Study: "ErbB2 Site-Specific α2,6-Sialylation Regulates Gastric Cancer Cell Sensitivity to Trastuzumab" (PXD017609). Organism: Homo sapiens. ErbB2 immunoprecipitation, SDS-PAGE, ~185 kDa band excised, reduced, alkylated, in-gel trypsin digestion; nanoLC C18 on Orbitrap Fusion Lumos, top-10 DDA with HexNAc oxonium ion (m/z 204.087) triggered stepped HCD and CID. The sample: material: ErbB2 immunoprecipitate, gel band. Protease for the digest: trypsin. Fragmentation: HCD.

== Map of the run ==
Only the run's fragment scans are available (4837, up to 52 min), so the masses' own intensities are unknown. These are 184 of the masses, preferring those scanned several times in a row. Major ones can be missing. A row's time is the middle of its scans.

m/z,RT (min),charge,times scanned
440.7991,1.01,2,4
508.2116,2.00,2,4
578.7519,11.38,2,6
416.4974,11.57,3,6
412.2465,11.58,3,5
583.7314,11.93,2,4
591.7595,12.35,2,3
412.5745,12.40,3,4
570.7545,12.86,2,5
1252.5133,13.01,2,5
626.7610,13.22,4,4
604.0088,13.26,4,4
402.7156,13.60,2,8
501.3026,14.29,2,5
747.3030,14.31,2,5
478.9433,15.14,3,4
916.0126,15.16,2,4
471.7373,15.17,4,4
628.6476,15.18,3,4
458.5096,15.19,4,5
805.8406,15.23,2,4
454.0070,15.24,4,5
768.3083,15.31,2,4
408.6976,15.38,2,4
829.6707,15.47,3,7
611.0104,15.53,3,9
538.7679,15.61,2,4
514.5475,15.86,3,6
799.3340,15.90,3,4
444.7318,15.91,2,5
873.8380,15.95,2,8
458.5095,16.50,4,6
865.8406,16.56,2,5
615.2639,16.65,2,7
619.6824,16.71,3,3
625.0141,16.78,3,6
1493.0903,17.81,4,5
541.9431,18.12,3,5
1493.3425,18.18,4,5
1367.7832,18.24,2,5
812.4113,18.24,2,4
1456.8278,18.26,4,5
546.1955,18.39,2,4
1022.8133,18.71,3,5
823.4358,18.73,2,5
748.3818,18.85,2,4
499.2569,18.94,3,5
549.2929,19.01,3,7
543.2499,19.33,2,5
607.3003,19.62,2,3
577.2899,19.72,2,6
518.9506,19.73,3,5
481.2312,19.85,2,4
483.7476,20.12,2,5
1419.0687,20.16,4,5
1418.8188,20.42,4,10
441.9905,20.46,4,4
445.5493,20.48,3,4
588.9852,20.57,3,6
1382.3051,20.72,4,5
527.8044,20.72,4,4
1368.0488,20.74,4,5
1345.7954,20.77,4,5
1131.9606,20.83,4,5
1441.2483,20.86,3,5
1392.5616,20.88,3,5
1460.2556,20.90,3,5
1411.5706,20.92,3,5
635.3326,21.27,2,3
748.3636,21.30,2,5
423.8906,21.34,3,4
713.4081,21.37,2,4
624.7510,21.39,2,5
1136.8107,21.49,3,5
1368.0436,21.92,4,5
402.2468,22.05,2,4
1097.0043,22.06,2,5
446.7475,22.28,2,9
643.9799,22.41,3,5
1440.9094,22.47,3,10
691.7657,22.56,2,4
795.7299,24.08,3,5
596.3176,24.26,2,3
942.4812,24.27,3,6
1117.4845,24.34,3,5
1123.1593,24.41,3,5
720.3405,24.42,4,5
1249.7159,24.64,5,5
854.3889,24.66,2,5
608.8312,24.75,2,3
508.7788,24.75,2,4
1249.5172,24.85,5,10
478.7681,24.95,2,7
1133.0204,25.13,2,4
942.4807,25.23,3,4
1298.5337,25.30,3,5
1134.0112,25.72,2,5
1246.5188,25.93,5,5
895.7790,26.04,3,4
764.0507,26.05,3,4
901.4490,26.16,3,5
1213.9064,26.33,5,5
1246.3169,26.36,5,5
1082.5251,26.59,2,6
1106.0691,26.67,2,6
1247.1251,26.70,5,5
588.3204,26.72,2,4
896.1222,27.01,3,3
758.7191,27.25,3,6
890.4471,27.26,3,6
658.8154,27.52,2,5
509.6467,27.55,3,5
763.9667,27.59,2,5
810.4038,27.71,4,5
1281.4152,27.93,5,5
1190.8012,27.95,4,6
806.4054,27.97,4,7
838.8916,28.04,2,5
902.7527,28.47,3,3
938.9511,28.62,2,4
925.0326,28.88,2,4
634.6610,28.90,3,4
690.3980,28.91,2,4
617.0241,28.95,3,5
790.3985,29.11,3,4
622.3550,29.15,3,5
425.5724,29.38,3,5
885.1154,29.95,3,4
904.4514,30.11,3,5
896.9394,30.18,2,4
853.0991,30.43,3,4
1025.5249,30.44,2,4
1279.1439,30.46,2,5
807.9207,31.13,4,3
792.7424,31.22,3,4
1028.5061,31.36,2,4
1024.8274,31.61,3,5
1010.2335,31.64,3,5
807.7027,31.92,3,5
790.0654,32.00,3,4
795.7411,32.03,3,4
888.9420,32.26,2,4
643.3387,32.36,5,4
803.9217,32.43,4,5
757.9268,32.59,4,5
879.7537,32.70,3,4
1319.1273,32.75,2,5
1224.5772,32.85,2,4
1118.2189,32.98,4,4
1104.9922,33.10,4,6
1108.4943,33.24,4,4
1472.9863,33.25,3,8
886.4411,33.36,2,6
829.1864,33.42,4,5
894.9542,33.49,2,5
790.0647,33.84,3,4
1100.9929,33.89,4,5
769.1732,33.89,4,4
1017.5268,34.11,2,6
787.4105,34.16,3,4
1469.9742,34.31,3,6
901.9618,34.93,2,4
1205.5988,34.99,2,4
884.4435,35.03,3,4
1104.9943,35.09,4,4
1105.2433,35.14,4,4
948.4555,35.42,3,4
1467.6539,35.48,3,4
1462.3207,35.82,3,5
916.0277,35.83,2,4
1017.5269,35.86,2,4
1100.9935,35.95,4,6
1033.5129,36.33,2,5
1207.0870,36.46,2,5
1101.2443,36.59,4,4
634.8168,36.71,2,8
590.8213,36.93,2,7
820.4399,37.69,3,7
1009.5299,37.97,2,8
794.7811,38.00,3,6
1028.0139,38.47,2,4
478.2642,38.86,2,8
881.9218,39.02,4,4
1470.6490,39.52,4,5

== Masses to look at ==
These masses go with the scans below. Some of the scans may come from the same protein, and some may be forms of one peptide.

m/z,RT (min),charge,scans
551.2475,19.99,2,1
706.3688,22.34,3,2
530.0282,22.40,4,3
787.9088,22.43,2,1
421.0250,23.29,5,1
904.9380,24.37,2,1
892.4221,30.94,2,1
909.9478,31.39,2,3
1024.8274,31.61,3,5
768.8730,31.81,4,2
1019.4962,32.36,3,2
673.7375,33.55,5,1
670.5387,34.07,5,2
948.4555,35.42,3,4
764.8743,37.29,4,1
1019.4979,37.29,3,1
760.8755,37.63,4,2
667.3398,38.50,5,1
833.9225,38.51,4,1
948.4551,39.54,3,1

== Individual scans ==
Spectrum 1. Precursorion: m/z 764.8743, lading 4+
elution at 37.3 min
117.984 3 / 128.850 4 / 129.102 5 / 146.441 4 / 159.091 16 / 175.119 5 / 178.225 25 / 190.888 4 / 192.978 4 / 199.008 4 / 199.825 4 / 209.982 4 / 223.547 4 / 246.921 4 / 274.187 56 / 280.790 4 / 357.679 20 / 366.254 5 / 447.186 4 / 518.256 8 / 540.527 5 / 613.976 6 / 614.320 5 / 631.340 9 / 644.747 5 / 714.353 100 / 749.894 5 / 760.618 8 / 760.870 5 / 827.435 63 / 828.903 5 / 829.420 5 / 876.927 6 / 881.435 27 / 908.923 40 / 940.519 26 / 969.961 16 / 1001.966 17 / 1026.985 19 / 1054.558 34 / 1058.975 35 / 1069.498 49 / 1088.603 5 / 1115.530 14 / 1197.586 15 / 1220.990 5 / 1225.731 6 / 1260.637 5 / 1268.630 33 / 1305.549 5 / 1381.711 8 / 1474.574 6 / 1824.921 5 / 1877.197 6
Peak identities: 175.12 -> y1 +R | 274.19 -> y2 +V | 518.26 -> y4 +ED | 631.34 -> y5 +L | 881.44 -> y7 +SY | 1069.50 -> y9 +GM | 1197.59 -> y10 +K | 1268.63 -> y11 +A | 1381.71 -> y12 +I | 828.90 -> y14^2 +M(+15.99)Q | 908.92 -> y15^2 +C(+57.02) | 1001.97 -> y16^2 +W | 1058.98 -> y17^2 +N | 1115.53 -> y18^2 +L | 714.35 -> b7 | 357.68 -> b7^2 | 827.44 -> b8 +L | 940.52 -> b9 +L | 1054.56 -> b10 +N | 876.93 -> y15-CH4SO^2 | 969.96 -> y16-CH4SO^2 | 1026.99 -> y17-CH4SO^2 | 760.62 -> prec-NH3^4 | 159.09 -> imm. W | 760.87 -> prec-NH3^4+i
Potential peptides:
  GRLGSQDLLNWC(+57.02)M(+15.99)QIAKGMSYLEDVR, probability 99%
From: Receptor tyrosine-protein kinase erbB-2 (ERBB2, P04626)

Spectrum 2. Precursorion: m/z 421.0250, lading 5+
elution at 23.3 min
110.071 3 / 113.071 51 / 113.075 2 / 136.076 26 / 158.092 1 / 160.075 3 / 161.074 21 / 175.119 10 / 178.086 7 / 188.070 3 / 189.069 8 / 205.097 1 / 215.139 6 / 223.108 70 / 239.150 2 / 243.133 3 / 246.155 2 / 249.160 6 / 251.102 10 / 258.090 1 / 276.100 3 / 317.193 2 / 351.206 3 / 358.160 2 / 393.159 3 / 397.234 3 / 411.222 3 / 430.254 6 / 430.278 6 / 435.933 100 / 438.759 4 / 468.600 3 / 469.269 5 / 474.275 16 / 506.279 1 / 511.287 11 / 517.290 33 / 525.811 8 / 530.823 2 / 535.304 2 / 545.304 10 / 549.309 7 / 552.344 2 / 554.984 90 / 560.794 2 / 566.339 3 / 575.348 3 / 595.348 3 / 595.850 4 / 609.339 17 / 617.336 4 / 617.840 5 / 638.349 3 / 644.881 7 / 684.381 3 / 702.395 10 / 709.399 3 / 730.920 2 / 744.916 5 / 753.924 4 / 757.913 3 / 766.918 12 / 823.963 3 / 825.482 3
Peak identities: 175.12 -> y1 +R | 246.16 -> y2 +A | 317.19 -> y3 +A | 430.28 -> y4 +L | 545.30 -> y5 +D | 351.21 -> y6^2 +R | 469.27 -> y8^2 +VH | 525.81 -> y9^2 +L | 435.93 -> y11^3 +VR | 474.28 -> y12^3 +D | 517.29 -> y13^3 +E | 554.98 -> y14^3 +L | 609.34 -> y15^3 +Y | 638.35 -> y16^3 +S | 189.07 -> b2 +GM | 276.10 -> b3 +S | 158.09 -> y1-NH3 | 684.38 -> y6-NH3 | 411.22 -> y7-NH3^2 | 595.35 -> y10-NH3^2 | 644.88 -> y11-NH3^2 | 702.40 -> y12-NH3^2 | 766.92 -> y13-NH3^2 | 258.09 -> b3-H2O | 161.07 -> a2 | 215.14 -> int. LE-CO | 223.11 -> int. SY-CO | 243.13 -> int. LE | 251.10 -> int. SY | 358.16 -> int. LED | 110.07 -> imm. H | 136.08 -> imm. Y | 595.85 -> y10-NH3^2+i
Potential peptides:
  GMSYLEDVRLVHRDLAAR, probability 99%
From: Receptor tyrosine-protein kinase erbB-2 (ERBB2, P04626)

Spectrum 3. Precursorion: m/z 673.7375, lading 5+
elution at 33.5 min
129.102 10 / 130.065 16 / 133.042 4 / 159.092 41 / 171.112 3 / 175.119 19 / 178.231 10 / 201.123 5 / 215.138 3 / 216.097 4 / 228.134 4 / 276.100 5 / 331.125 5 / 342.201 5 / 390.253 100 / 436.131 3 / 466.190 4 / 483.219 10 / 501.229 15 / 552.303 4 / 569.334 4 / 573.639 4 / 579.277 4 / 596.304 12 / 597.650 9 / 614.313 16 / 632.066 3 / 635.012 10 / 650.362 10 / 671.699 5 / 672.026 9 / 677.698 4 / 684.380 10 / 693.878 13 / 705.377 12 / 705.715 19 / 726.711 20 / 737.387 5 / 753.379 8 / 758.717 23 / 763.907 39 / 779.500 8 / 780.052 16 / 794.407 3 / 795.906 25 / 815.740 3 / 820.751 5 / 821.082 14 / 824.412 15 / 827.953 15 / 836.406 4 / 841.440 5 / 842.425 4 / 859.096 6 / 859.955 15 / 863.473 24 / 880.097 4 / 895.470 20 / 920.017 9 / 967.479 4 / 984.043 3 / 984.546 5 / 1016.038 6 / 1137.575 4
Peak identities: 175.12 -> y1 +R | 779.50 -> y6 | 390.25 -> y6^2 | 650.36 -> y10^2 | 693.88 -> y11^2 +S | 795.91 -> y13^2 +GM(+15.99) | 859.96 -> y14^2 +K | 573.64 -> y14^3 | 895.47 -> y15^2 +A | 635.01 -> y16^3 +I | 1016.04 -> y17^2 +Q | 677.70 -> y17^3 | 726.71 -> y18^3 +M(+15.99) | 780.05 -> y19^3 +C(+57.02) | 880.10 -> y21^3 +NW | 171.11 -> b2 +LG | 501.23 -> b5 +SQD | 614.31 -> b6 +L | 841.44 -> b8 +LN | 763.91 -> y13-CH4SO^2 | 827.95 -> y14-CH4SO^2 | 863.47 -> y15-CH4SO^2 | 984.04 -> y17-CH4SO^2 | 483.22 -> b5-H2O | 596.30 -> b6-H2O | 824.41 -> b8-NH3 | 216.10 -> int. SQ | 228.13 -> int. LN | 276.10 -> int. M(+15.99)Q | 331.13 -> int. SQD | 342.20 -> int. DLL | 436.13 -> int. C(+57.02)M(+15.99)Q | 133.04 -> imm. C(cam) | 159.09 -> imm. W | 984.55 -> y17-CH4SO^2+i
Potential peptides:
  LGSQDLLNWC(+57.02)M(+15.99)QIAKGM(+15.99)SYLEDVRLVHR, probability 98%
From: Receptor tyrosine-protein kinase erbB-2 (ERBB2, P04626)

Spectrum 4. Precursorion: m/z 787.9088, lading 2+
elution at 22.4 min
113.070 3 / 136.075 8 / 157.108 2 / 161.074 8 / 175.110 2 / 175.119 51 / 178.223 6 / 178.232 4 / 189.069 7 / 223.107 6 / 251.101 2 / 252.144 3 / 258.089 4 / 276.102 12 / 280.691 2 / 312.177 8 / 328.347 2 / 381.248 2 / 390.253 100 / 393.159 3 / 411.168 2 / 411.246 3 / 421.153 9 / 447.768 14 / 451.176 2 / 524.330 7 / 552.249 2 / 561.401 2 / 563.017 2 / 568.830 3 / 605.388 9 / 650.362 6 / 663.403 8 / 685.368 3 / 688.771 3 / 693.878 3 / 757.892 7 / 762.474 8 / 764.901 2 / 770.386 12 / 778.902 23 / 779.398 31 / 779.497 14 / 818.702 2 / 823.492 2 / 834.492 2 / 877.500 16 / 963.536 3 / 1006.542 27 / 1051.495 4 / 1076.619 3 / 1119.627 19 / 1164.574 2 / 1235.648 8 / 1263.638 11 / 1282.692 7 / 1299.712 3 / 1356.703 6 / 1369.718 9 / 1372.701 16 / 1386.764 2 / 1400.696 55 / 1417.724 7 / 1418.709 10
Relative to scan 2, the neutral mass is about 526.29 Da lighter. Recurring here: scan 2's b2, b3 and y1.
Peak identities: 175.12 -> y1 +R | 312.18 -> y2 +H | 411.25 -> y3 +V | 524.33 -> y4 +L | 779.50 -> y6 +VR | 390.25 -> y6^2 | 447.77 -> y7^2 +D | 568.83 -> y9^2 +LE | 1299.71 -> y10 +Y | 650.36 -> y10^2 | 1386.76 -> y11 +S | 693.88 -> y11^2 | 189.07 -> b2 +GM | 276.10 -> b3 +S | 552.25 -> b5 +YL | 1051.50 -> b9 | 1164.57 -> b10 +L | 1263.64 -> b11 +V | 1400.70 -> b12 +H | 157.11 -> y1-H2O | 663.40 -> y5-NH3 | 762.47 -> y6-NH3 | 877.50 -> y7-NH3 | 1006.54 -> y8-NH3 | 1119.63 -> y9-NH3 | 1282.69 -> y10-NH3 | 1369.72 -> y11-NH3 | 685.37 -> y11-NH3^2 | 258.09 -> b3-H2O | 421.15 -> b4-H2O | 161.07 -> a2 | 1235.65 -> a11 | 1372.70 -> a12 | 778.90 -> prec-H2O^2 | 779.40 -> prec-NH3^2 | 223.11 -> int. SY-CO | 251.10 -> int. SY | 136.08 -> imm. Y
Potential peptides:
  GMSYLEDVRLVHR, probability 99%
From: Receptor tyrosine-protein kinase erbB-2 (ERBB2, P04626)

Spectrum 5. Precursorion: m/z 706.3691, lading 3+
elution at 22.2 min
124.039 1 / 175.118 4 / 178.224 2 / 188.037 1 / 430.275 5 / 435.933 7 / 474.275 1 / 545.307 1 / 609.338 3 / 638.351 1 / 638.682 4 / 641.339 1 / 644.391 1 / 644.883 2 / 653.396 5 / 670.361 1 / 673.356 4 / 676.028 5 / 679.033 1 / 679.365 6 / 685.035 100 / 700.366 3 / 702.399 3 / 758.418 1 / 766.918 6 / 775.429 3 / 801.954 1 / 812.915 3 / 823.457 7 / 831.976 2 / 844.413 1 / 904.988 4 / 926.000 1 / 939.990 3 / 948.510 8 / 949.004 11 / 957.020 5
Compared with scan 2, the neutral mass is about 16.00 Da heavier. Shared peaks include scan 2's y1, y4, y5, y15^3 and y16^3.
Peak identities: 175.12 -> y1 +R | 430.28 -> y4 +LAA | 545.31 -> y5 +D | 653.40 -> y11^2 | 775.43 -> y13^2 +ED | 831.98 -> y14^2 +L | 609.34 -> y15^3 +Y | 957.02 -> y16^2 +S | 638.35 -> y16^3 | 844.41 -> b14^2 | 644.39 -> y11-H2O^2 | 644.88 -> y11-NH3^2 | 702.40 -> y12-NH3^2 | 766.92 -> y13-NH3^2 | 823.46 -> y14-NH3^2 | 904.99 -> y15-NH3^2 | 948.51 -> y16-NH3^2 | 685.04 -> prec-CH4SO^3 | 700.37 -> prec-H2O^3 | 949.00 -> y16-NH3^2+i
Potential peptides:
  GM(+15.99)SYLEDVRLVHRDLAAR, probability 90%
From: Receptor tyrosine-protein kinase erbB-2 (ERBB2, P04626)

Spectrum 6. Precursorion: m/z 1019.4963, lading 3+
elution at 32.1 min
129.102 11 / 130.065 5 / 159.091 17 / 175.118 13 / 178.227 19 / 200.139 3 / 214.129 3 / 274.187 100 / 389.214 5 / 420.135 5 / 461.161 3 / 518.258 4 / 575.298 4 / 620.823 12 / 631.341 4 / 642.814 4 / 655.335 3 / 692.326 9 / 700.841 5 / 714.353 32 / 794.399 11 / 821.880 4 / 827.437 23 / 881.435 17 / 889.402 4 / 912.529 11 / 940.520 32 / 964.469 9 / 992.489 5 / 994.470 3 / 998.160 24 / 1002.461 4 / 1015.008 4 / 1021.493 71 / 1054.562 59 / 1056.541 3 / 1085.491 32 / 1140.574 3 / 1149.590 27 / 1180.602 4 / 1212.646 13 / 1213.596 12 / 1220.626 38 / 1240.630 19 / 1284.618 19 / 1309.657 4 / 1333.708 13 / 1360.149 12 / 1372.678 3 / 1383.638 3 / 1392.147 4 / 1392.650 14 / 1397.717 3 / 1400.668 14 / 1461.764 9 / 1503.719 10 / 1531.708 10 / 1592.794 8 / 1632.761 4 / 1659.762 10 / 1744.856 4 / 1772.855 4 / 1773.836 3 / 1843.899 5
Same neutral mass as scan 1, at another charge, but 5 min earlier. A modification may sit on another residue here, which would move the fragments between the two sites. The peaks in common include scan 1's b8, b9, b10, y1, y2, y4, y5 and y7.
Peak identities: 175.12 -> y1 +R | 274.19 -> y2 +V | 389.21 -> y3 +D | 518.26 -> y4 +E | 631.34 -> y5 +L | 794.40 -> y6 +Y | 881.44 -> y7 +S | 1085.49 -> y9 +GM(+15.99) | 1213.60 -> y10 +K | 1284.62 -> y11 +A | 642.81 -> y11^2 | 1397.72 -> y12 +I | 214.13 -> b2 +GR | 714.35 -> b7 | 827.44 -> b8 +L | 940.52 -> b9 +L | 1054.56 -> b10 +N | 1240.63 -> b11 +W | 620.82 -> b11^2 | 1400.67 -> b12 +C(+57.02) | 700.84 -> b12^2 | 1531.71 -> b13 +M | 1659.76 -> b14 +Q | 1772.86 -> b15 +I | 1843.90 -> b16 +A | 1015.01 -> b18^2 +KG | 1392.15 -> b24^2 | 964.47 -> y8-CH4SO | 1021.49 -> y9-CH4SO | 1149.59 -> y10-CH4SO | 1220.63 -> y11-CH4SO | 1333.71 -> y12-CH4SO | 1461.76 -> y13-CH4SO | 1383.64 -> b12-NH3 | 692.33 -> b12-NH3^2 | 821.88 -> b14-NH3^2 | 912.53 -> a9 | 1212.65 -> a11 | 1372.68 -> a12 | 1503.72 -> a13 | 1744.86 -> a15 | 998.16 -> prec-CH4SO^3 | 200.14 -> int. AK | 420.14 -> int. C(+57.02)MQ | 461.16 -> int. NWC(+57.02) | 159.09 -> imm. W | 1392.65 -> b24^2+i
Potential peptides:
  GRLGSQDLLNWC(+57.02)MQIAKGM(+15.99)SYLEDVR, probability 99%
From: Receptor tyrosine-protein kinase erbB-2 (ERBB2, P04626)

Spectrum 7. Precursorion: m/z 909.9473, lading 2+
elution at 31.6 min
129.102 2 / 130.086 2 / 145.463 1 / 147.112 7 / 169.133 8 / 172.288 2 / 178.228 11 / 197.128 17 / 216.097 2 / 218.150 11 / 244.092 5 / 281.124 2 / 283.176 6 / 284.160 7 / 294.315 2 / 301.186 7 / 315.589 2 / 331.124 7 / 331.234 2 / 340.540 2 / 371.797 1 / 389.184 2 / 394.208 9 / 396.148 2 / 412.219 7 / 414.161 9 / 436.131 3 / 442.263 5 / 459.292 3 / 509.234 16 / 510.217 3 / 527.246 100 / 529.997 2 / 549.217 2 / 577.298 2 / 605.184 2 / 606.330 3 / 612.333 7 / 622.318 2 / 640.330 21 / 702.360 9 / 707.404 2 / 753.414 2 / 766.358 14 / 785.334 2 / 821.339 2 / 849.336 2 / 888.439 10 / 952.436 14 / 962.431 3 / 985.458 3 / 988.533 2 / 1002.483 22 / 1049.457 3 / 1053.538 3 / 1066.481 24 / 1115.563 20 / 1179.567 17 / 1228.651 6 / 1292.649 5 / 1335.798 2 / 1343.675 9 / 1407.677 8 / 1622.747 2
Peak identities: 147.11 -> y1 +K | 218.15 -> y2 +A | 331.23 -> y3 +I | 459.29 -> y4 +Q | 606.33 -> y5 +M(+15.99) | 766.36 -> y6 +C(+57.02) | 952.44 -> y7 +W | 1066.48 -> y8 +N | 1179.57 -> y9 +L | 1292.65 -> y10 +L | 1407.68 -> y11 +D | 197.13 -> b2 +(+26.02)-LG | 284.16 -> b3 +S | 412.22 -> b4 +Q | 527.25 -> b5 +D | 640.33 -> b6 +L | 753.41 -> b7 +L | 1053.54 -> b9 +NW | 129.10 -> y1-H2O | 130.09 -> y1-NH3 | 442.26 -> y4-NH3 | 702.36 -> y6-CH4SO | 888.44 -> y7-CH4SO | 1002.48 -> y8-CH4SO | 1049.46 -> y8-NH3 | 1115.56 -> y9-CH4SO | 1228.65 -> y10-CH4SO | 1343.68 -> y11-CH4SO | 394.21 -> b4-H2O | 509.23 -> b5-H2O | 510.22 -> b5-NH3 | 622.32 -> b6-H2O | 169.13 -> a2 | 612.33 -> a6 | 216.10 -> int. SQ | 244.09 -> int. QD | 331.12 -> int. SQD | 389.18 -> int. M(+15.99)QI | 436.13 -> int. C(+57.02)M(+15.99)Q | 549.22 -> int. C(+57.02)M(+15.99)QI
Potential peptides:
  (+26.02)-LGSQDLLNWC(+57.02)M(+15.99)QIAK, probability 80%
  something else, probability 20%
From: Receptor tyrosine-protein kinase erbB-2 (ERBB2, P04626), if the peptide is right

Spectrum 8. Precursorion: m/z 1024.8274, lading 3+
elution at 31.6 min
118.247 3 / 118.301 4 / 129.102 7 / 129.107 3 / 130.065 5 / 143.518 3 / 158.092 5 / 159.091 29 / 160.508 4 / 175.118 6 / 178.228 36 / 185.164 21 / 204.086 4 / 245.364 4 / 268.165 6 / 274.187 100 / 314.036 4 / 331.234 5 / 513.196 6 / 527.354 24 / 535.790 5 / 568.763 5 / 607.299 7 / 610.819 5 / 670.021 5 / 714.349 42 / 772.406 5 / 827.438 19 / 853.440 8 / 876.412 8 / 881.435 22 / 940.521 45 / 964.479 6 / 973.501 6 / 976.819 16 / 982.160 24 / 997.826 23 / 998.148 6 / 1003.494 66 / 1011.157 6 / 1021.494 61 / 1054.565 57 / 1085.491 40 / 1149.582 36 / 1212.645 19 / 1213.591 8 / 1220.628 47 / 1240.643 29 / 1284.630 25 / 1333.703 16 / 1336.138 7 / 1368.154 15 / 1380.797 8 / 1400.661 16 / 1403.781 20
Against scan 1, the neutral mass is about 15.99 Da heavier. The peaks in common include that scan's b7, b8, b9, b10, y1, y2 and y7. Moved by the same mass: that scan's y9 to 1085.49, y10 to 1213.59, y11 to 1284.63.
Peak identities: 175.12 -> y1 +R | 274.19 -> y2 +V | 881.44 -> y7 | 1085.49 -> y9 +GM(+15.99) | 1213.59 -> y10 +K | 607.30 -> y10^2 | 1284.63 -> y11 +A | 714.35 -> b7 | 827.44 -> b8 +L | 940.52 -> b9 +L | 1054.57 -> b10 +N | 1240.64 -> b11 +W | 1400.66 -> b12 +C(+57.02) | 158.09 -> y1-NH3 | 964.48 -> y8-CH4SO | 1021.49 -> y9-CH4SO | 1149.58 -> y10-CH4SO | 1220.63 -> y11-CH4SO | 1333.70 -> y12-CH4SO | 1212.65 -> a11 | 1003.49 -> prec-CH4SO^3 | 159.09 -> imm. W
Potential peptides:
  GRLGSQDLLNWC(+57.02)M(+15.99)QIAKGM(+15.99)SYLEDVR, probability 90%
From: Receptor tyrosine-protein kinase erbB-2 (ERBB2, P04626)

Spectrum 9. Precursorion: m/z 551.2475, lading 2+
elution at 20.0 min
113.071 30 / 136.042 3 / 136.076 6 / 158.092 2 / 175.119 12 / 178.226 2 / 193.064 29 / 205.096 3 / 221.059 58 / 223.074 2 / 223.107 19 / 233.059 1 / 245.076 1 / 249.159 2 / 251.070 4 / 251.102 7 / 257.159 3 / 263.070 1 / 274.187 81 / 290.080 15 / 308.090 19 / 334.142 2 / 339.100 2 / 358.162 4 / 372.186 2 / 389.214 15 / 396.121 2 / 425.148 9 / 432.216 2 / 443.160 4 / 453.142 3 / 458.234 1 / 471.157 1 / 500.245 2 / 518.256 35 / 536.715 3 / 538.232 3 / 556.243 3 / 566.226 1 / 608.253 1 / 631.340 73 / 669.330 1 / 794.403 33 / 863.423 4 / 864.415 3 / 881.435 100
Relative to scan 6, this peptide measures about 1954.99 Da lighter. Recurring here: that scan's y1, y2, y3, y4, y5, y6 and y7.
Peak identities: 175.12 -> y1 +R | 274.19 -> y2 +V | 389.21 -> y3 +D | 518.26 -> y4 +E | 631.34 -> y5 +L | 794.40 -> y6 +Y | 881.44 -> y7 +S | 221.06 -> b2 +GM(+31.99) | 308.09 -> b3 +S | 471.16 -> b4 +Y | 158.09 -> y1-NH3 | 257.16 -> y2-NH3 | 372.19 -> y3-NH3 | 500.25 -> y4-H2O | 863.42 -> y7-H2O | 864.42 -> y7-NH3 | 432.22 -> y7-H2O^2 | 290.08 -> b3-H2O | 453.14 -> b4-H2O | 566.23 -> b5-H2O | 193.06 -> a2 | 443.16 -> a4 | 223.07 -> int. M(+31.99)S-CO | 223.11 -> int. SY-CO | 233.06 -> int. M(+31.99)S-H2O | 245.08 -> int. ED | 251.07 -> int. M(+31.99)S | 251.10 -> int. SY | 358.16 -> int. LED | 136.08 -> imm. Y
Potential peptides:
  GM(+31.99)SYLEDVR, probability 90%
From: Receptor tyrosine-protein kinase erbB-2 (ERBB2, P04626)

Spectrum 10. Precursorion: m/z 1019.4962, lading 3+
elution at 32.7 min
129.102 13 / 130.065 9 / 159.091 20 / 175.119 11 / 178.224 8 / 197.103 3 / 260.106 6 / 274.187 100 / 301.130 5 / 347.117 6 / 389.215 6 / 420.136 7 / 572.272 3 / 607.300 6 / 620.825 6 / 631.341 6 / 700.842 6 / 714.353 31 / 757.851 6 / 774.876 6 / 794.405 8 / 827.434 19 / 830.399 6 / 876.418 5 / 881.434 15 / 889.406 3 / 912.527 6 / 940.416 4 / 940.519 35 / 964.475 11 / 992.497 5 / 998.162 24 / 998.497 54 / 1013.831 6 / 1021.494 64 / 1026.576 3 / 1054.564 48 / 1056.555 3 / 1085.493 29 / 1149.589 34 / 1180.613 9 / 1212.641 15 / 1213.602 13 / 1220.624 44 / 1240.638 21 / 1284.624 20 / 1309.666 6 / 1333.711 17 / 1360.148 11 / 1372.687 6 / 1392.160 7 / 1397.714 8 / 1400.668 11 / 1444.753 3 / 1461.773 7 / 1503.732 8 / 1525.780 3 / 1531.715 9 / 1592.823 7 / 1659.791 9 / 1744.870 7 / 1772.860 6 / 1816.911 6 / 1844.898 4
The same precursor as scan 6. Shared peaks include that scan's y3, y5, y6, y7, y9, y10, y11 and y12.
Peak identities: 175.12 -> y1 +R | 274.19 -> y2 +V | 389.22 -> y3 +D | 631.34 -> y5 +LE | 794.41 -> y6 +Y | 881.43 -> y7 +S | 1085.49 -> y9 +GM(+15.99) | 1213.60 -> y10 +K | 607.30 -> y10^2 | 1284.62 -> y11 +A | 1397.71 -> y12 +I | 1525.78 -> y13 +Q | 714.35 -> b7 | 827.43 -> b8 +L | 940.52 -> b9 +L | 1054.56 -> b10 +N | 1240.64 -> b11 +W | 620.83 -> b11^2 | 1400.67 -> b12 +C(+57.02) | 700.84 -> b12^2 | 1531.72 -> b13 +M | 1659.79 -> b14 +Q | 830.40 -> b14^2 | 1772.86 -> b15 +I | 1392.16 -> b24^2 | 964.48 -> y8-CH4SO | 1021.49 -> y9-CH4SO | 1149.59 -> y10-CH4SO | 1220.62 -> y11-CH4SO | 1333.71 -> y12-CH4SO | 1461.77 -> y13-CH4SO | 197.10 -> b2-NH3 | 757.85 -> b13-NH3^2 | 912.53 -> a9 | 1026.58 -> a10 | 1372.69 -> a12 | 1744.87 -> a15 | 998.16 -> prec-CH4SO^3 | 1013.83 -> prec-NH3^3 | 260.11 -> int. MQ | 301.13 -> int. NW | 347.12 -> int. WC(+57.02) | 420.14 -> int. C(+57.02)MQ | 159.09 -> imm. W | 998.50 -> prec-CH4SO^3+i
Potential peptides:
  GRLGSQDLLNWC(+57.02)MQIAKGM(+15.99)SYLEDVR, probability 99%
From: Receptor tyrosine-protein kinase erbB-2 (ERBB2, P04626)

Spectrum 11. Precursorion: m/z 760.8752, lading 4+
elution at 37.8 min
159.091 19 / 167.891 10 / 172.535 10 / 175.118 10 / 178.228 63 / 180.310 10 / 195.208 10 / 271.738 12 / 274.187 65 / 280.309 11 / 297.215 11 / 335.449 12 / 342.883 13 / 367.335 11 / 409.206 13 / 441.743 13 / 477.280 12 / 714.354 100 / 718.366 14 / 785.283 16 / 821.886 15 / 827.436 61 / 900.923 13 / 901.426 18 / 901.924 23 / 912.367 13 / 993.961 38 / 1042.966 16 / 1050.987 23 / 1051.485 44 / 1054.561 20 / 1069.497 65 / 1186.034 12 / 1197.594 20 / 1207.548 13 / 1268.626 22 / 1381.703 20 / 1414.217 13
Relative to scan 10, this peptide measures about 16.00 Da lighter. Recurring here: scan 10's b7, b8, b10, y1 and y2. Shifted by that mass: scan 10's y9 to 1069.50, y10 to 1197.59, y11 to 1268.63, y12 to 1381.70.
Peak identities: 175.12 -> y1 +R | 274.19 -> y2 +V | 1069.50 -> y9 | 1197.59 -> y10 +K | 1268.63 -> y11 +A | 1381.70 -> y12 +I | 900.92 -> y15^2 +C(+57.02)MQ | 993.96 -> y16^2 +W | 1050.99 -> y17^2 +N | 714.35 -> b7 | 827.44 -> b8 +L | 1054.56 -> b10 +LN | 1051.49 -> y9-H2O | 159.09 -> imm. W | 901.43 -> y15^2+i | 901.92 -> y15^2+2i
Potential peptides:
  GRLGSQDLLNWC(+57.02)MQIAKGMSYLEDVR, probability 90%
From: Receptor tyrosine-protein kinase erbB-2 (ERBB2, P04626)

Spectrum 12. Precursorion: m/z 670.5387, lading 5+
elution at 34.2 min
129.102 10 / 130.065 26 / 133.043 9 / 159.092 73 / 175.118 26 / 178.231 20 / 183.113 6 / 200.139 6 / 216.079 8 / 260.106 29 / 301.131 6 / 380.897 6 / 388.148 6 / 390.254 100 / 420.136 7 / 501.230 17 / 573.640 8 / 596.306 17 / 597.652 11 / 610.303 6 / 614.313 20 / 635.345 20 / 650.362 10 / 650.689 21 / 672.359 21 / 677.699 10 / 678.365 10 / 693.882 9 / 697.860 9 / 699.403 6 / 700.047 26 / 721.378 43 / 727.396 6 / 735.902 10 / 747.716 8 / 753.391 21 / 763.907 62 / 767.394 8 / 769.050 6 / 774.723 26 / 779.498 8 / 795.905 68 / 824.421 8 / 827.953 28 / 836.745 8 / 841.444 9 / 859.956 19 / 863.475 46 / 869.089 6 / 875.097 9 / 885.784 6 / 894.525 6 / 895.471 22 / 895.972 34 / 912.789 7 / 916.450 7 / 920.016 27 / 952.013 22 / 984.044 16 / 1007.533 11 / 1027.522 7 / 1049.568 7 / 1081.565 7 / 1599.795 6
Relative to scan 3, the neutral mass is about 15.99 Da lighter. Shared peaks include scan 3's y6^2, y10^2, y11^2, y13^2, y14^2, y14^3, y15^2 and y17^3. Moved by the same mass, divided by the ion's charge: scan 3's y18^3 to 721.38, y19^3 to 774.72.
Peak identities: 175.12 -> y1 +R | 779.50 -> y6 | 390.25 -> y6^2 | 894.53 -> y7 +D | 650.36 -> y10^2 +YLE | 693.88 -> y11^2 +S | 767.39 -> y12^2 +M(+15.99) | 795.91 -> y13^2 +G | 859.96 -> y14^2 +K | 573.64 -> y14^3 | 895.47 -> y15^2 +A | 952.01 -> y16^2 +I | 677.70 -> y17^3 +Q | 1081.57 -> y18^2 +M | 721.38 -> y18^3 | 774.72 -> y19^3 +C(+57.02) | 836.75 -> y20^3 +W | 501.23 -> b5 | 614.31 -> b6 +L | 727.40 -> b7 +L | 841.44 -> b8 +N | 1027.52 -> b9 +W | 763.91 -> y13-CH4SO^2 | 827.95 -> y14-CH4SO^2 | 863.48 -> y15-CH4SO^2 | 920.02 -> y16-CH4SO^2 | 1007.53 -> y17-NH3^2 | 1049.57 -> y18-CH4SO^2 | 596.31 -> b6-H2O | 824.42 -> b8-NH3 | 699.40 -> a7 | 200.14 -> int. AK | 260.11 -> int. MQ | 301.13 -> int. NW | 388.15 -> int. GSQD | 420.14 -> int. C(+57.02)MQ | 133.04 -> imm. C(cam) | 159.09 -> imm. W | 895.97 -> y15^2+i
Potential peptides:
  LGSQDLLNWC(+57.02)MQIAKGM(+15.99)SYLEDVRLVHR, probability 99%
From: Receptor tyrosine-protein kinase erbB-2 (ERBB2, P04626)

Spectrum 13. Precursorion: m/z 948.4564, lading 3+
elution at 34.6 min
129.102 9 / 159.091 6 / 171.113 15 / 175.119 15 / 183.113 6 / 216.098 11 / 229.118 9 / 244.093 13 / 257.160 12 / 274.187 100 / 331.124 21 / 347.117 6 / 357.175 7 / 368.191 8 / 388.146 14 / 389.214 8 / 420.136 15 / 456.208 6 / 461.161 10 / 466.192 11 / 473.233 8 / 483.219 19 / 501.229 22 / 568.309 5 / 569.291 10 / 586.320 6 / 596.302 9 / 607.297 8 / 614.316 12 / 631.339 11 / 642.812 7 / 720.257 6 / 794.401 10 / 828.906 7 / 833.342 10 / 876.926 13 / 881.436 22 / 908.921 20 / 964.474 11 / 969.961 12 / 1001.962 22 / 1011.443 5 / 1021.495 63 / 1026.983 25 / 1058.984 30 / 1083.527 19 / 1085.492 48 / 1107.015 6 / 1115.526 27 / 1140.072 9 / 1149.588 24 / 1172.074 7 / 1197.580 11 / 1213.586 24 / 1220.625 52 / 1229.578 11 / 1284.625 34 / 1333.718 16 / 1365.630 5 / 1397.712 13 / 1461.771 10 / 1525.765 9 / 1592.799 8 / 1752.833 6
Compared with scan 10, this peptide measures about 213.12 Da lighter. The peaks in common include scan 10's y6, y7, y9, y10, y10^2, y11, y12 and y13. Shifted by that mass: that scan's b7 to 501.23 (b5 here), b8 to 614.32 (b6 here).
Peak identities: 175.12 -> y1 +R | 274.19 -> y2 +V | 389.21 -> y3 +D | 631.34 -> y5 +LE | 794.40 -> y6 +Y | 881.44 -> y7 +S | 1085.49 -> y9 +GM(+15.99) | 1213.59 -> y10 +K | 607.30 -> y10^2 | 1284.63 -> y11 +A | 642.81 -> y11^2 | 1397.71 -> y12 +I | 1525.77 -> y13 +Q | 828.91 -> y14^2 +M | 908.92 -> y15^2 +C(+57.02) | 1001.96 -> y16^2 +W | 1058.98 -> y17^2 +N | 1115.53 -> y18^2 +L | 1172.07 -> y19^2 +L | 1229.58 -> y20^2 +D | 1365.63 -> y23^2 +GSQ | 171.11 -> b2 +LG | 501.23 -> b5 +SQD | 614.32 -> b6 +L | 1107.02 -> b19^2 | 257.16 -> y2-NH3 | 964.47 -> y8-CH4SO | 1011.44 -> y8-NH3 | 1021.50 -> y9-CH4SO | 1149.59 -> y10-CH4SO | 1220.63 -> y11-CH4SO | 1333.72 -> y12-CH4SO | 1461.77 -> y13-CH4SO | 1592.80 -> y14-CH4SO | 1752.83 -> y15-CH4SO | 876.93 -> y15-CH4SO^2 | 969.96 -> y16-CH4SO^2 | 1026.98 -> y17-CH4SO^2 | 1083.53 -> y18-CH4SO^2 | 1140.07 -> y19-CH4SO^2 | 1197.58 -> y20-CH4SO^2 | 368.19 -> b4-H2O | 483.22 -> b5-H2O | 596.30 -> b6-H2O | 473.23 -> a5 | 586.32 -> a6 | 216.10 -> int. SQ | 229.12 -> int. DL | 244.09 -> int. QD | 331.12 -> int. SQD | 347.12 -> int. WC(+57.02) | 357.18 -> int. QDL | 388.15 -> int. GSQD | 420.14 -> int. C(+57.02)MQ | 461.16 -> int. NWC(+57.02) | 159.09 -> imm. W
Potential peptides:
  LGSQDLLNWC(+57.02)MQIAKGM(+15.99)SYLEDVR, probability 99%
From: Receptor tyrosine-protein kinase erbB-2 (ERBB2, P04626)

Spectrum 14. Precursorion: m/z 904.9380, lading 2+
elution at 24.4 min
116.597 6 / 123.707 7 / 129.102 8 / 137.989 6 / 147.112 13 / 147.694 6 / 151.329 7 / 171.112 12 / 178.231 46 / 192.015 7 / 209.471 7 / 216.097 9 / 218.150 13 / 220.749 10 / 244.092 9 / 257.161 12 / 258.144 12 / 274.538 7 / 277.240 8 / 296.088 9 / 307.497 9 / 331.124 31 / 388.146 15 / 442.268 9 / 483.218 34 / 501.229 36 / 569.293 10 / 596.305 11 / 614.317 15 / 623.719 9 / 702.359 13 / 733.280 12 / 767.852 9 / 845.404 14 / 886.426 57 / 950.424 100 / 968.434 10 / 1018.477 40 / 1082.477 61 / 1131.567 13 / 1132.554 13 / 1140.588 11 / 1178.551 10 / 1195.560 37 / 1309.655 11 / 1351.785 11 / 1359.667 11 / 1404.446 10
Relative to scan 13, the neutral mass is about 1034.49 Da lighter. Shared peaks include that scan's b2, b5 and b6.
Peak identities: 147.11 -> y1 +K | 218.15 -> y2 +A | 968.43 -> y7 | 1082.48 -> y8 +N | 1195.56 -> y9 +L | 171.11 -> b2 +LG | 258.14 -> b3 +S | 501.23 -> b5 +QD | 614.32 -> b6 +L | 129.10 -> y1-H2O | 442.27 -> y4-NH3 | 702.36 -> y6-CH4SO | 1018.48 -> y8-CH4SO | 1131.57 -> y9-CH4SO | 1359.67 -> y11-CH4SO | 767.85 -> y12-NH3^2 | 483.22 -> b5-H2O | 596.31 -> b6-H2O | 331.12 -> int. SQD | 388.15 -> int. GSQD
Potential peptides:
  LGSQDLLNW(+15.99)C(+57.02)M(+15.99)QIAK, probability 75%
  something else, probability 25%
From: Receptor tyrosine-protein kinase erbB-2 (ERBB2, P04626), if the peptide is right

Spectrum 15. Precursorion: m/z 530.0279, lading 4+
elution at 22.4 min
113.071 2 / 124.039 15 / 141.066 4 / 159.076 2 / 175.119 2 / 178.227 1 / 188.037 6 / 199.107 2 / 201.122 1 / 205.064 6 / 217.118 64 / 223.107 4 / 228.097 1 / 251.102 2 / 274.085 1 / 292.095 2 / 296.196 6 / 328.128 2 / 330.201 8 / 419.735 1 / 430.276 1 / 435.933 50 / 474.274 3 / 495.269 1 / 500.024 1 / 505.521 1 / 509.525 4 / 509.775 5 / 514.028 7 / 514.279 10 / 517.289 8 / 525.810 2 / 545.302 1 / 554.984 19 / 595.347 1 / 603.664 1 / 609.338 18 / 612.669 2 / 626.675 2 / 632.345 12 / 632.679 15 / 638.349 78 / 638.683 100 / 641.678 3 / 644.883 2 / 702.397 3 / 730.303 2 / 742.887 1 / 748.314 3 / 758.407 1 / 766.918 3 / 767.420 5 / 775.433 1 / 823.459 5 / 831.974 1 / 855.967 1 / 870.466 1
Same neutral mass as scan 5, at another charge and at about the same time. The peaks in common include scan 5's y1, y4, y5, y13^2, y14^2, y15^3 and y16^3.
Peak identities: 175.12 -> y1 +R | 430.28 -> y4 +LAA | 545.30 -> y5 +D | 419.74 -> y7^2 +HR | 525.81 -> y9^2 +LV | 435.93 -> y11^3 +VR | 474.27 -> y12^3 +D | 775.43 -> y13^2 +E | 517.29 -> y13^3 | 831.97 -> y14^2 +L | 554.98 -> y14^3 | 609.34 -> y15^3 +Y | 638.35 -> y16^3 +S | 205.06 -> b2 +GM(+15.99) | 292.10 -> b3 +S | 595.35 -> y10-NH3^2 | 644.88 -> y11-NH3^2 | 702.40 -> y12-NH3^2 | 766.92 -> y13-NH3^2 | 823.46 -> y14-NH3^2 | 141.07 -> b2-CH4SO | 228.10 -> b3-CH4SO | 274.09 -> b3-H2O | 748.31 -> b7-CH4SO | 514.03 -> prec-CH4SO^4 | 223.11 -> int. SY-CO | 251.10 -> int. SY | 514.28 -> prec-CH4SO^4+i | 638.68 -> y16^3+i | 767.42 -> y13-NH3^2+i
Potential peptides:
  GM(+15.99)SYLEDVRLVHRDLAAR, probability 99%
From: Receptor tyrosine-protein kinase erbB-2 (ERBB2, P04626)

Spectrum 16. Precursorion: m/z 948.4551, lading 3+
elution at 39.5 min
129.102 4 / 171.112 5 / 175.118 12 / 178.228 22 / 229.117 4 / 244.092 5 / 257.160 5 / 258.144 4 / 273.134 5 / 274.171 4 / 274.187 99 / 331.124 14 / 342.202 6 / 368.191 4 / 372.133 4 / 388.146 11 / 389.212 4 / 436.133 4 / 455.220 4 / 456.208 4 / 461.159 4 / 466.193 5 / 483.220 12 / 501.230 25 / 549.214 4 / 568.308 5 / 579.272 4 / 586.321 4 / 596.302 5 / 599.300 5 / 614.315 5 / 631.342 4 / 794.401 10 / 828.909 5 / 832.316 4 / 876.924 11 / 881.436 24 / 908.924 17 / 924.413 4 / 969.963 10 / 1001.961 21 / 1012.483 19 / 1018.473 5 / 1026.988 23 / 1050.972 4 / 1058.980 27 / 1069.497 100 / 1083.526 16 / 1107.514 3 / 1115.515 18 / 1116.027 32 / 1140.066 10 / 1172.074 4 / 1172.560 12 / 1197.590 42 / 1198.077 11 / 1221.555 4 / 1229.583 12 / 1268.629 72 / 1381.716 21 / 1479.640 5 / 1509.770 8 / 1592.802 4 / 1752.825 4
Same precursor as scan 13, but 5 min later. A modification may sit on another residue here, which would move the fragments between the two sites. The peaks in common include that scan's y7, y14^2, y15^2, y16^2, y17^2, y18^2, y19^2 and y20^2.
Peak identities: 175.12 -> y1 +R | 274.19 -> y2 +V | 389.21 -> y3 +D | 631.34 -> y5 +LE | 794.40 -> y6 +Y | 881.44 -> y7 +S | 1012.48 -> y8 +M | 1069.50 -> y9 +G | 1197.59 -> y10 +K | 599.30 -> y10^2 | 1268.63 -> y11 +A | 1381.72 -> y12 +I | 1509.77 -> y13 +Q | 828.91 -> y14^2 +M(+15.99) | 908.92 -> y15^2 +C(+57.02) | 1001.96 -> y16^2 +W | 1058.98 -> y17^2 +N | 1115.52 -> y18^2 +L | 1172.07 -> y19^2 +L | 1229.58 -> y20^2 +D | 171.11 -> b2 +LG | 258.14 -> b3 +S | 501.23 -> b5 +QD | 614.32 -> b6 +L | 257.16 -> y2-NH3 | 1592.80 -> y14-CH4SO | 876.92 -> y15-CH4SO^2 | 969.96 -> y16-CH4SO^2 | 1026.99 -> y17-CH4SO^2 | 1083.53 -> y18-CH4SO^2 | 1140.07 -> y19-CH4SO^2 | 368.19 -> b4-H2O | 483.22 -> b5-H2O | 596.30 -> b6-H2O | 586.32 -> a6 | 229.12 -> int. DL | 244.09 -> int. QD | 331.12 -> int. SQD | 342.20 -> int. DLL | 388.15 -> int. GSQD | 436.13 -> int. C(+57.02)M(+15.99)Q | 461.16 -> int. NWC(+57.02) | 549.21 -> int. C(+57.02)M(+15.99)QI
Potential peptides:
  LGSQDLLNWC(+57.02)M(+15.99)QIAKGMSYLEDVR, probability 99%
From: Receptor tyrosine-protein kinase erbB-2 (ERBB2, P04626)

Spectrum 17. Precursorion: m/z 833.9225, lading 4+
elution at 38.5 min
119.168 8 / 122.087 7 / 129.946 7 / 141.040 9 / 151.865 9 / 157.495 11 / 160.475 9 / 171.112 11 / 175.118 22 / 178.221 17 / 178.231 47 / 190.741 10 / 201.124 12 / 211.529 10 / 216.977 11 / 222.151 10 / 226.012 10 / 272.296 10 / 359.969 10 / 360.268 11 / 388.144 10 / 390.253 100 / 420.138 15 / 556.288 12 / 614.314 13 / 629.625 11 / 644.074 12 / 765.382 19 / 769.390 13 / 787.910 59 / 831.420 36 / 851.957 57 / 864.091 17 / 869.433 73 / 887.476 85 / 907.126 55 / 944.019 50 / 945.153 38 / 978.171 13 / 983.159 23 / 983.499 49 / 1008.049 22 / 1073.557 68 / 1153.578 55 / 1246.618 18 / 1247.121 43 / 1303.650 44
Compared with scan 12, the neutral mass is about 16.00 Da lighter. Recurring here: that scan's b6, y1 and y6^2. Moved by the same mass, divided by the ion's charge: scan 12's y13^2 to 787.91, y14^2 to 851.96, y15^2 to 887.48, y16^2 to 944.02, y18^2 to 1073.56.
Peak identities: 175.12 -> y1 +R | 390.25 -> y6^2 | 787.91 -> y13^2 | 851.96 -> y14^2 +K | 887.48 -> y15^2 +A | 944.02 -> y16^2 +I | 1008.05 -> y17^2 +Q | 1073.56 -> y18^2 +M | 1153.58 -> y19^2 +C(+57.02) | 769.39 -> y19^3 | 1246.62 -> y20^2 +W | 831.42 -> y20^3 | 1303.65 -> y21^2 +N | 869.43 -> y21^3 | 907.13 -> y22^3 +L | 983.16 -> y24^3 +DL | 171.11 -> b2 +LG | 614.31 -> b6 | 388.14 -> int. GSQD | 420.14 -> int. C(+57.02)MQ | 983.50 -> y24^3+i | 1247.12 -> y20^2+i
Potential peptides:
  LGSQDLLNWC(+57.02)MQIAKGMSYLEDVRLVHR, probability 99%
From: Receptor tyrosine-protein kinase erbB-2 (ERBB2, P04626)

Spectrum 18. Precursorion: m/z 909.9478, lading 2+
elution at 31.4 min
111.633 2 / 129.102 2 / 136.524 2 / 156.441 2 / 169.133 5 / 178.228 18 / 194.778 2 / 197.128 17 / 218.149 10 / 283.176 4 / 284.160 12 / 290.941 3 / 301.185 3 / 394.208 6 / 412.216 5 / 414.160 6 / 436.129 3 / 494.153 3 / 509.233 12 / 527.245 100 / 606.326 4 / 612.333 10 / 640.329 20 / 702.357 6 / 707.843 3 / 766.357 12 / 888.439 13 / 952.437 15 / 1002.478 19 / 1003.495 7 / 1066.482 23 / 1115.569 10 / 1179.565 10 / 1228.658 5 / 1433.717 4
Peak identities: 218.15 -> y2 +AK | 606.33 -> y5 +M(+15.99)QI | 766.36 -> y6 +C(+57.02) | 952.44 -> y7 +W | 1066.48 -> y8 +N | 1179.57 -> y9 +L | 197.13 -> b2 +(+26.02)-LG | 284.16 -> b3 +S | 412.22 -> b4 +Q | 527.25 -> b5 +D | 640.33 -> b6 +L | 129.10 -> y1-H2O | 702.36 -> y6-CH4SO | 888.44 -> y7-CH4SO | 1002.48 -> y8-CH4SO | 1115.57 -> y9-CH4SO | 394.21 -> b4-H2O | 509.23 -> b5-H2O | 169.13 -> a2 | 612.33 -> a6 | 436.13 -> int. C(+57.02)M(+15.99)Q | 494.15 -> int. WC(+57.02)M(+15.99)
Potential peptides:
  (+26.02)-LGSQDLLNWC(+57.02)M(+15.99)QIAK, probability 90%
From: Receptor tyrosine-protein kinase erbB-2 (ERBB2, P04626)

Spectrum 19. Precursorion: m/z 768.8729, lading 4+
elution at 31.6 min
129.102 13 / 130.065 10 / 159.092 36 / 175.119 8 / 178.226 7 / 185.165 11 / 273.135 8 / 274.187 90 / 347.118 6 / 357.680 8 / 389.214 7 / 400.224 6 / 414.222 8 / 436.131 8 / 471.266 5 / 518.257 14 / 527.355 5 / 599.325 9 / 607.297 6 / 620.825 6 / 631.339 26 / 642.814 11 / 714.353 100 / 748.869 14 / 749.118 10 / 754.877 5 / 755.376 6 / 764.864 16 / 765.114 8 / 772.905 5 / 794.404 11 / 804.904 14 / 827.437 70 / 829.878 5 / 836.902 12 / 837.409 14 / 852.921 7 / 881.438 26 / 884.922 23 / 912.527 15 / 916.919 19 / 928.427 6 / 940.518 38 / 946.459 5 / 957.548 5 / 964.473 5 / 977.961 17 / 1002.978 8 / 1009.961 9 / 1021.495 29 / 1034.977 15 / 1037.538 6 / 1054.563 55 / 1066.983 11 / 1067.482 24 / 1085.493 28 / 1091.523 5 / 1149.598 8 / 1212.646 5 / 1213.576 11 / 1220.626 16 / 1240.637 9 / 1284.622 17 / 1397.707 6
The same neutral mass as scan 8, in a different charge state and at about the same time. The peaks in common include that scan's b11, y1, y2, y7, y9, y10, y10^2 and y11.
Peak identities: 175.12 -> y1 +R | 274.19 -> y2 +V | 389.21 -> y3 +D | 518.26 -> y4 +E | 631.34 -> y5 +L | 794.40 -> y6 +Y | 881.44 -> y7 +S | 1085.49 -> y9 +GM(+15.99) | 1213.58 -> y10 +K | 607.30 -> y10^2 | 1284.62 -> y11 +A | 642.81 -> y11^2 | 1397.71 -> y12 +I | 836.90 -> y14^2 +M(+15.99)Q | 916.92 -> y15^2 +C(+57.02) | 1009.96 -> y16^2 +W | 1066.98 -> y17^2 +N | 471.27 -> b5 | 599.33 -> b6 +Q | 714.35 -> b7 +D | 357.68 -> b7^2 | 827.44 -> b8 +L | 414.22 -> b8^2 | 940.52 -> b9 +L | 1054.56 -> b10 +N | 1240.64 -> b11 +W | 620.83 -> b11^2 | 964.47 -> y8-CH4SO | 1021.50 -> y9-CH4SO | 1067.48 -> y9-H2O | 1220.63 -> y11-CH4SO | 754.88 -> y13-NH3^2 | 804.90 -> y14-CH4SO^2 | 884.92 -> y15-CH4SO^2 | 977.96 -> y16-CH4SO^2 | 1034.98 -> y17-CH4SO^2 | 1037.54 -> b10-NH3 | 829.88 -> b14-NH3^2 | 912.53 -> a9 | 1212.65 -> a11 | 347.12 -> int. WC(+57.02) | 436.13 -> int. C(+57.02)M(+15.99)Q | 159.09 -> imm. W | 755.38 -> y13-NH3^2+i | 837.41 -> y14^2+i
Potential peptides:
  GRLGSQDLLNWC(+57.02)M(+15.99)QIAKGM(+15.99)SYLEDVR, probability 99%
From: Receptor tyrosine-protein kinase erbB-2 (ERBB2, P04626)

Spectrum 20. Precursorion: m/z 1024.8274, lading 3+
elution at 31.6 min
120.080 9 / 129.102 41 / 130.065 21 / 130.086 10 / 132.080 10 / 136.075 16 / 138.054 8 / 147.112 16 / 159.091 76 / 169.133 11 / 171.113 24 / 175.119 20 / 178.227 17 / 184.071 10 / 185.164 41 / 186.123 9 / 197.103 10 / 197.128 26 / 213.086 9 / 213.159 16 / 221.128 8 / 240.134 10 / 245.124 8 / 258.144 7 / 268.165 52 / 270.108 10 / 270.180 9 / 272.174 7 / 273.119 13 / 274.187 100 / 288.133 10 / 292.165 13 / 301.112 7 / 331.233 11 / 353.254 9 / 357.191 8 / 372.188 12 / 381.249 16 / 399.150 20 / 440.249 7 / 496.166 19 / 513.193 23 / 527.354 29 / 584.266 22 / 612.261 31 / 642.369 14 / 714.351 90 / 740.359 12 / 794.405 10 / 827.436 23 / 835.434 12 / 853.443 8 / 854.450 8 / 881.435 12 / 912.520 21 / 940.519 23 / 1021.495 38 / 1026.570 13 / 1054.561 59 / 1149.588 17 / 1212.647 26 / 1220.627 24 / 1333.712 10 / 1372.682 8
The same precursor as scan 8 and at about the same time. The peaks in common include scan 8's b7, b8, b9, b10, y1, y2 and y7.
Peak identities: 175.12 -> y1 +R | 274.19 -> y2 +V | 794.41 -> y6 | 881.44 -> y7 +S | 714.35 -> b7 | 827.44 -> b8 +L | 940.52 -> b9 +L | 1054.56 -> b10 +N | 372.19 -> y3-NH3 | 1021.50 -> y9-CH4SO | 1149.59 -> y10-CH4SO | 1220.63 -> y11-CH4SO | 1333.71 -> y12-CH4SO | 197.10 -> b2-NH3 | 912.52 -> a9 | 1026.57 -> a10 | 240.13 -> int. LGS-H2O | 258.14 -> int. LGS | 273.12 -> int. GSQ | 136.08 -> imm. Y | 159.09 -> imm. W
Potential peptides:
  GRLGSQDLLNWC(+57.02)M(+15.99)QIAKGM(+15.99)SYLEDVR, probability 90%
From: Receptor tyrosine-protein kinase erbB-2 (ERBB2, P04626)

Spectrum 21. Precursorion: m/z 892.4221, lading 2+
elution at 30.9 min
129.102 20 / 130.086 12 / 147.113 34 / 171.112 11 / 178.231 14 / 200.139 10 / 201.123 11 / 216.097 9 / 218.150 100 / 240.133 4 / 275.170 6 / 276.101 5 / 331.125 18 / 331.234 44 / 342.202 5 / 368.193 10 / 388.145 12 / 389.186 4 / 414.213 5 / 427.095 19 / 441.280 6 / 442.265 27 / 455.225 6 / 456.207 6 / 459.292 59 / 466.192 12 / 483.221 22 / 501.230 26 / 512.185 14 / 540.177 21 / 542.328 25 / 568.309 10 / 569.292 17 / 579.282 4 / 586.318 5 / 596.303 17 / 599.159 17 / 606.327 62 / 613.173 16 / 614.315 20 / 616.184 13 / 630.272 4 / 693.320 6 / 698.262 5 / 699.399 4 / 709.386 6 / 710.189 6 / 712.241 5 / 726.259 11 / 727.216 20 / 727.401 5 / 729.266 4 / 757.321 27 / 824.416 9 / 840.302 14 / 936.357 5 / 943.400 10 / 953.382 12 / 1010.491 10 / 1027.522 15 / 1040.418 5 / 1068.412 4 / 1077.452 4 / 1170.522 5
Relative to scan 16, the neutral mass is about 1059.51 Da lighter. The peaks in common include scan 16's b2, b5 and b6.
Peak identities: 147.11 -> y1 +K | 218.15 -> y2 +A | 331.23 -> y3 +I | 459.29 -> y4 +Q | 606.33 -> y5 +M(+15.99) | 757.32 -> y6 +C(+47.98) | 943.40 -> y7 +W | 1170.52 -> y9 +LN | 171.11 -> b2 +LG | 501.23 -> b5 +SQD | 614.32 -> b6 +L | 727.40 -> b7 +L | 1027.52 -> b9 +NW | 129.10 -> y1-H2O | 130.09 -> y1-NH3 | 200.14 -> y2-H2O | 201.12 -> y2-NH3 | 441.28 -> y4-H2O | 442.27 -> y4-NH3 | 542.33 -> y5-CH4SO | 693.32 -> y6-CH4SO | 1040.42 -> y8-NH3 | 240.13 -> b3-H2O | 368.19 -> b4-H2O | 483.22 -> b5-H2O | 596.30 -> b6-H2O | 709.39 -> b7-H2O | 824.42 -> b8-NH3 | 1010.49 -> b9-NH3 | 586.32 -> a6 | 699.40 -> a7 | 216.10 -> int. SQ | 276.10 -> int. M(+15.99)Q | 331.13 -> int. SQD | 342.20 -> int. DLL | 388.15 -> int. GSQD | 389.19 -> int. M(+15.99)QI | 414.21 -> int. LNW | 427.10 -> int. C(+47.98)M(+15.99)Q | 540.18 -> int. C(+47.98)M(+15.99)QI | 599.16 -> int. NWC(+47.98)M(+15.99) | 613.17 -> int. WC(+47.98)M(+15.99)Q
Potential peptides:
  LGSQDLLNWC(+47.98)M(+15.99)QIAK, probability 90%
From: Receptor tyrosine-protein kinase erbB-2 (ERBB2, P04626)

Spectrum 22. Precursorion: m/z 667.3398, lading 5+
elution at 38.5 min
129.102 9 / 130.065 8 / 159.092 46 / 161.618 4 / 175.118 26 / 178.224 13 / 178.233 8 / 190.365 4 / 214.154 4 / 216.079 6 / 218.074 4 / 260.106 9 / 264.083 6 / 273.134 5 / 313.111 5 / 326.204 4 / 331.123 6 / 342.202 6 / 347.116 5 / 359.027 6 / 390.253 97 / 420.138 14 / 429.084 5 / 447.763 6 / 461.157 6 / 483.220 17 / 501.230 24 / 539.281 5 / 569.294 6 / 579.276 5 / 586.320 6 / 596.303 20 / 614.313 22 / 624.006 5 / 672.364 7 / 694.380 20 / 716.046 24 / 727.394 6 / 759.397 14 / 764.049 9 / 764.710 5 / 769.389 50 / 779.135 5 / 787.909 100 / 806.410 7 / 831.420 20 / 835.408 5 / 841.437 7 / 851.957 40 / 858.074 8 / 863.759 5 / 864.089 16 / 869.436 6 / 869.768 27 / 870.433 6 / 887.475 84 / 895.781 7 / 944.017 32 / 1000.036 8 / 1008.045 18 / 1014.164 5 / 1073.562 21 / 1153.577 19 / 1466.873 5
The same neutral mass as scan 17, in a different charge state and at about the same time. Shared peaks include that scan's y15^2, y16^2, y17^2, y18^2, y19^2, y19^3, y20^3 and y21^3.
Peak identities: 175.12 -> y1 +R | 390.25 -> y6^2 | 447.76 -> y7^2 +D | 759.40 -> y12^2 | 787.91 -> y13^2 +G | 851.96 -> y14^2 +K | 887.48 -> y15^2 +A | 944.02 -> y16^2 +I | 1008.05 -> y17^2 +Q | 672.36 -> y17^3 | 1073.56 -> y18^2 +M | 716.05 -> y18^3 | 1153.58 -> y19^2 +C(+57.02) | 769.39 -> y19^3 | 831.42 -> y20^3 +W | 869.44 -> y21^3 +N | 501.23 -> b5 | 614.31 -> b6 +L | 727.39 -> b7 +L | 841.44 -> b8 +N | 483.22 -> b5-H2O | 596.30 -> b6-H2O | 586.32 -> a6 | 260.11 -> int. MQ | 331.12 -> int. SQD | 342.20 -> int. DLL | 347.12 -> int. WC(+57.02) | 420.14 -> int. C(+57.02)MQ | 461.16 -> int. NWC(+57.02) | 159.09 -> imm. W
Potential peptides:
  LGSQDLLNWC(+57.02)MQIAKGMSYLEDVRLVHR, probability 99%
From: Receptor tyrosine-protein kinase erbB-2 (ERBB2, P04626)

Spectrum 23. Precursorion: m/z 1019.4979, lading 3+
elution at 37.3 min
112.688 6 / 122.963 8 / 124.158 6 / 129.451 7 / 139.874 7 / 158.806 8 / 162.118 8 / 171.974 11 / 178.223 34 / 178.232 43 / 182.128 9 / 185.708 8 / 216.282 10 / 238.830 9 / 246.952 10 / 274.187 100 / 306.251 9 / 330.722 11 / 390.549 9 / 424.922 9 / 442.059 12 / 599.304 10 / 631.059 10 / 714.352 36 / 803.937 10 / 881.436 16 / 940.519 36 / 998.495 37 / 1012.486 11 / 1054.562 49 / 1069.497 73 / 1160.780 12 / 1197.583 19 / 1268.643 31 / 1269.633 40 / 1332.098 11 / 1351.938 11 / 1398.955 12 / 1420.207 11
Same neutral mass as scan 1, at another charge and at about the same time. Recurring here: scan 1's b7, b9, b10, y2, y7, y9 and y10.
Peak identities: 274.19 -> y2 +VR | 881.44 -> y7 | 1069.50 -> y9 +GM | 1197.58 -> y10 +K | 599.30 -> y10^2 | 714.35 -> b7 | 940.52 -> b9 +LL | 1054.56 -> b10 +N
Potential peptides:
  GRLGSQDLLNWC(+57.02)M(+15.99)QIAKGMSYLEDVR, probability 90%
From: Receptor tyrosine-protein kinase erbB-2 (ERBB2, P04626)

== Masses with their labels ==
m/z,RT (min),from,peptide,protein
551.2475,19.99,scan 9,GM(+31.99)SYLEDVR,ERBB2
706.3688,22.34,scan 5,GM(+15.99)SYLEDVRLVHRDLAAR,ERBB2
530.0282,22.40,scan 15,GM(+15.99)SYLEDVRLVHRDLAAR,ERBB2
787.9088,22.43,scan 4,GMSYLEDVRLVHR,ERBB2
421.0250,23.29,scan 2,GMSYLEDVRLVHRDLAAR,ERBB2
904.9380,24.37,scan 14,LGSQDLLNW(+15.99)C(+57.02)M(+15.99)QIAK (uncertain),"ERBB2, if the peptide is right"
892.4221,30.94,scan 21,LGSQDLLNWC(+47.98)M(+15.99)QIAK,ERBB2
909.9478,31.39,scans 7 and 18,(+26.02)-LGSQDLLNWC(+57.02)M(+15.99)QIAK,ERBB2
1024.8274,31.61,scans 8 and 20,GRLGSQDLLNWC(+57.02)M(+15.99)QIAKGM(+15.99)SYLEDVR,ERBB2
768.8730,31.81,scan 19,GRLGSQDLLNWC(+57.02)M(+15.99)QIAKGM(+15.99)SYLEDVR,ERBB2
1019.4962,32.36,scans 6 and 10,GRLGSQDLLNWC(+57.02)MQIAKGM(+15.99)SYLEDVR,ERBB2
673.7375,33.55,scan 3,LGSQDLLNWC(+57.02)M(+15.99)QIAKGM(+15.99)SYLEDVRLVHR,ERBB2
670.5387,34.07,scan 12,LGSQDLLNWC(+57.02)MQIAKGM(+15.99)SYLEDVRLVHR,ERBB2
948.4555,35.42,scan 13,LGSQDLLNWC(+57.02)MQIAKGM(+15.99)SYLEDVR,ERBB2
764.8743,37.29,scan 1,GRLGSQDLLNWC(+57.02)M(+15.99)QIAKGMSYLEDVR,ERBB2
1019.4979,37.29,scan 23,GRLGSQDLLNWC(+57.02)M(+15.99)QIAKGMSYLEDVR,ERBB2
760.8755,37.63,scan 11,GRLGSQDLLNWC(+57.02)MQIAKGMSYLEDVR,ERBB2
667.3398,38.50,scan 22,LGSQDLLNWC(+57.02)MQIAKGMSYLEDVRLVHR,ERBB2
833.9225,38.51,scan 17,LGSQDLLNWC(+57.02)MQIAKGMSYLEDVRLVHR,ERBB2
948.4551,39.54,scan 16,LGSQDLLNWC(+57.02)M(+15.99)QIAKGMSYLEDVR,ERBB2

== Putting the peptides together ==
- Scans 1, 2, 3, 4, 5, 6, 8, 9, 10, 11, 12, 13, 15, 16, 17, 18, 19, 20, 21, 22 and 23: 7 peptides of Receptor tyrosine-protein kinase erbB-2 (ERBB2, P04626). These scans cover residues 815-849 of its 1255 residues. Scans 7 and 14 may belong here too.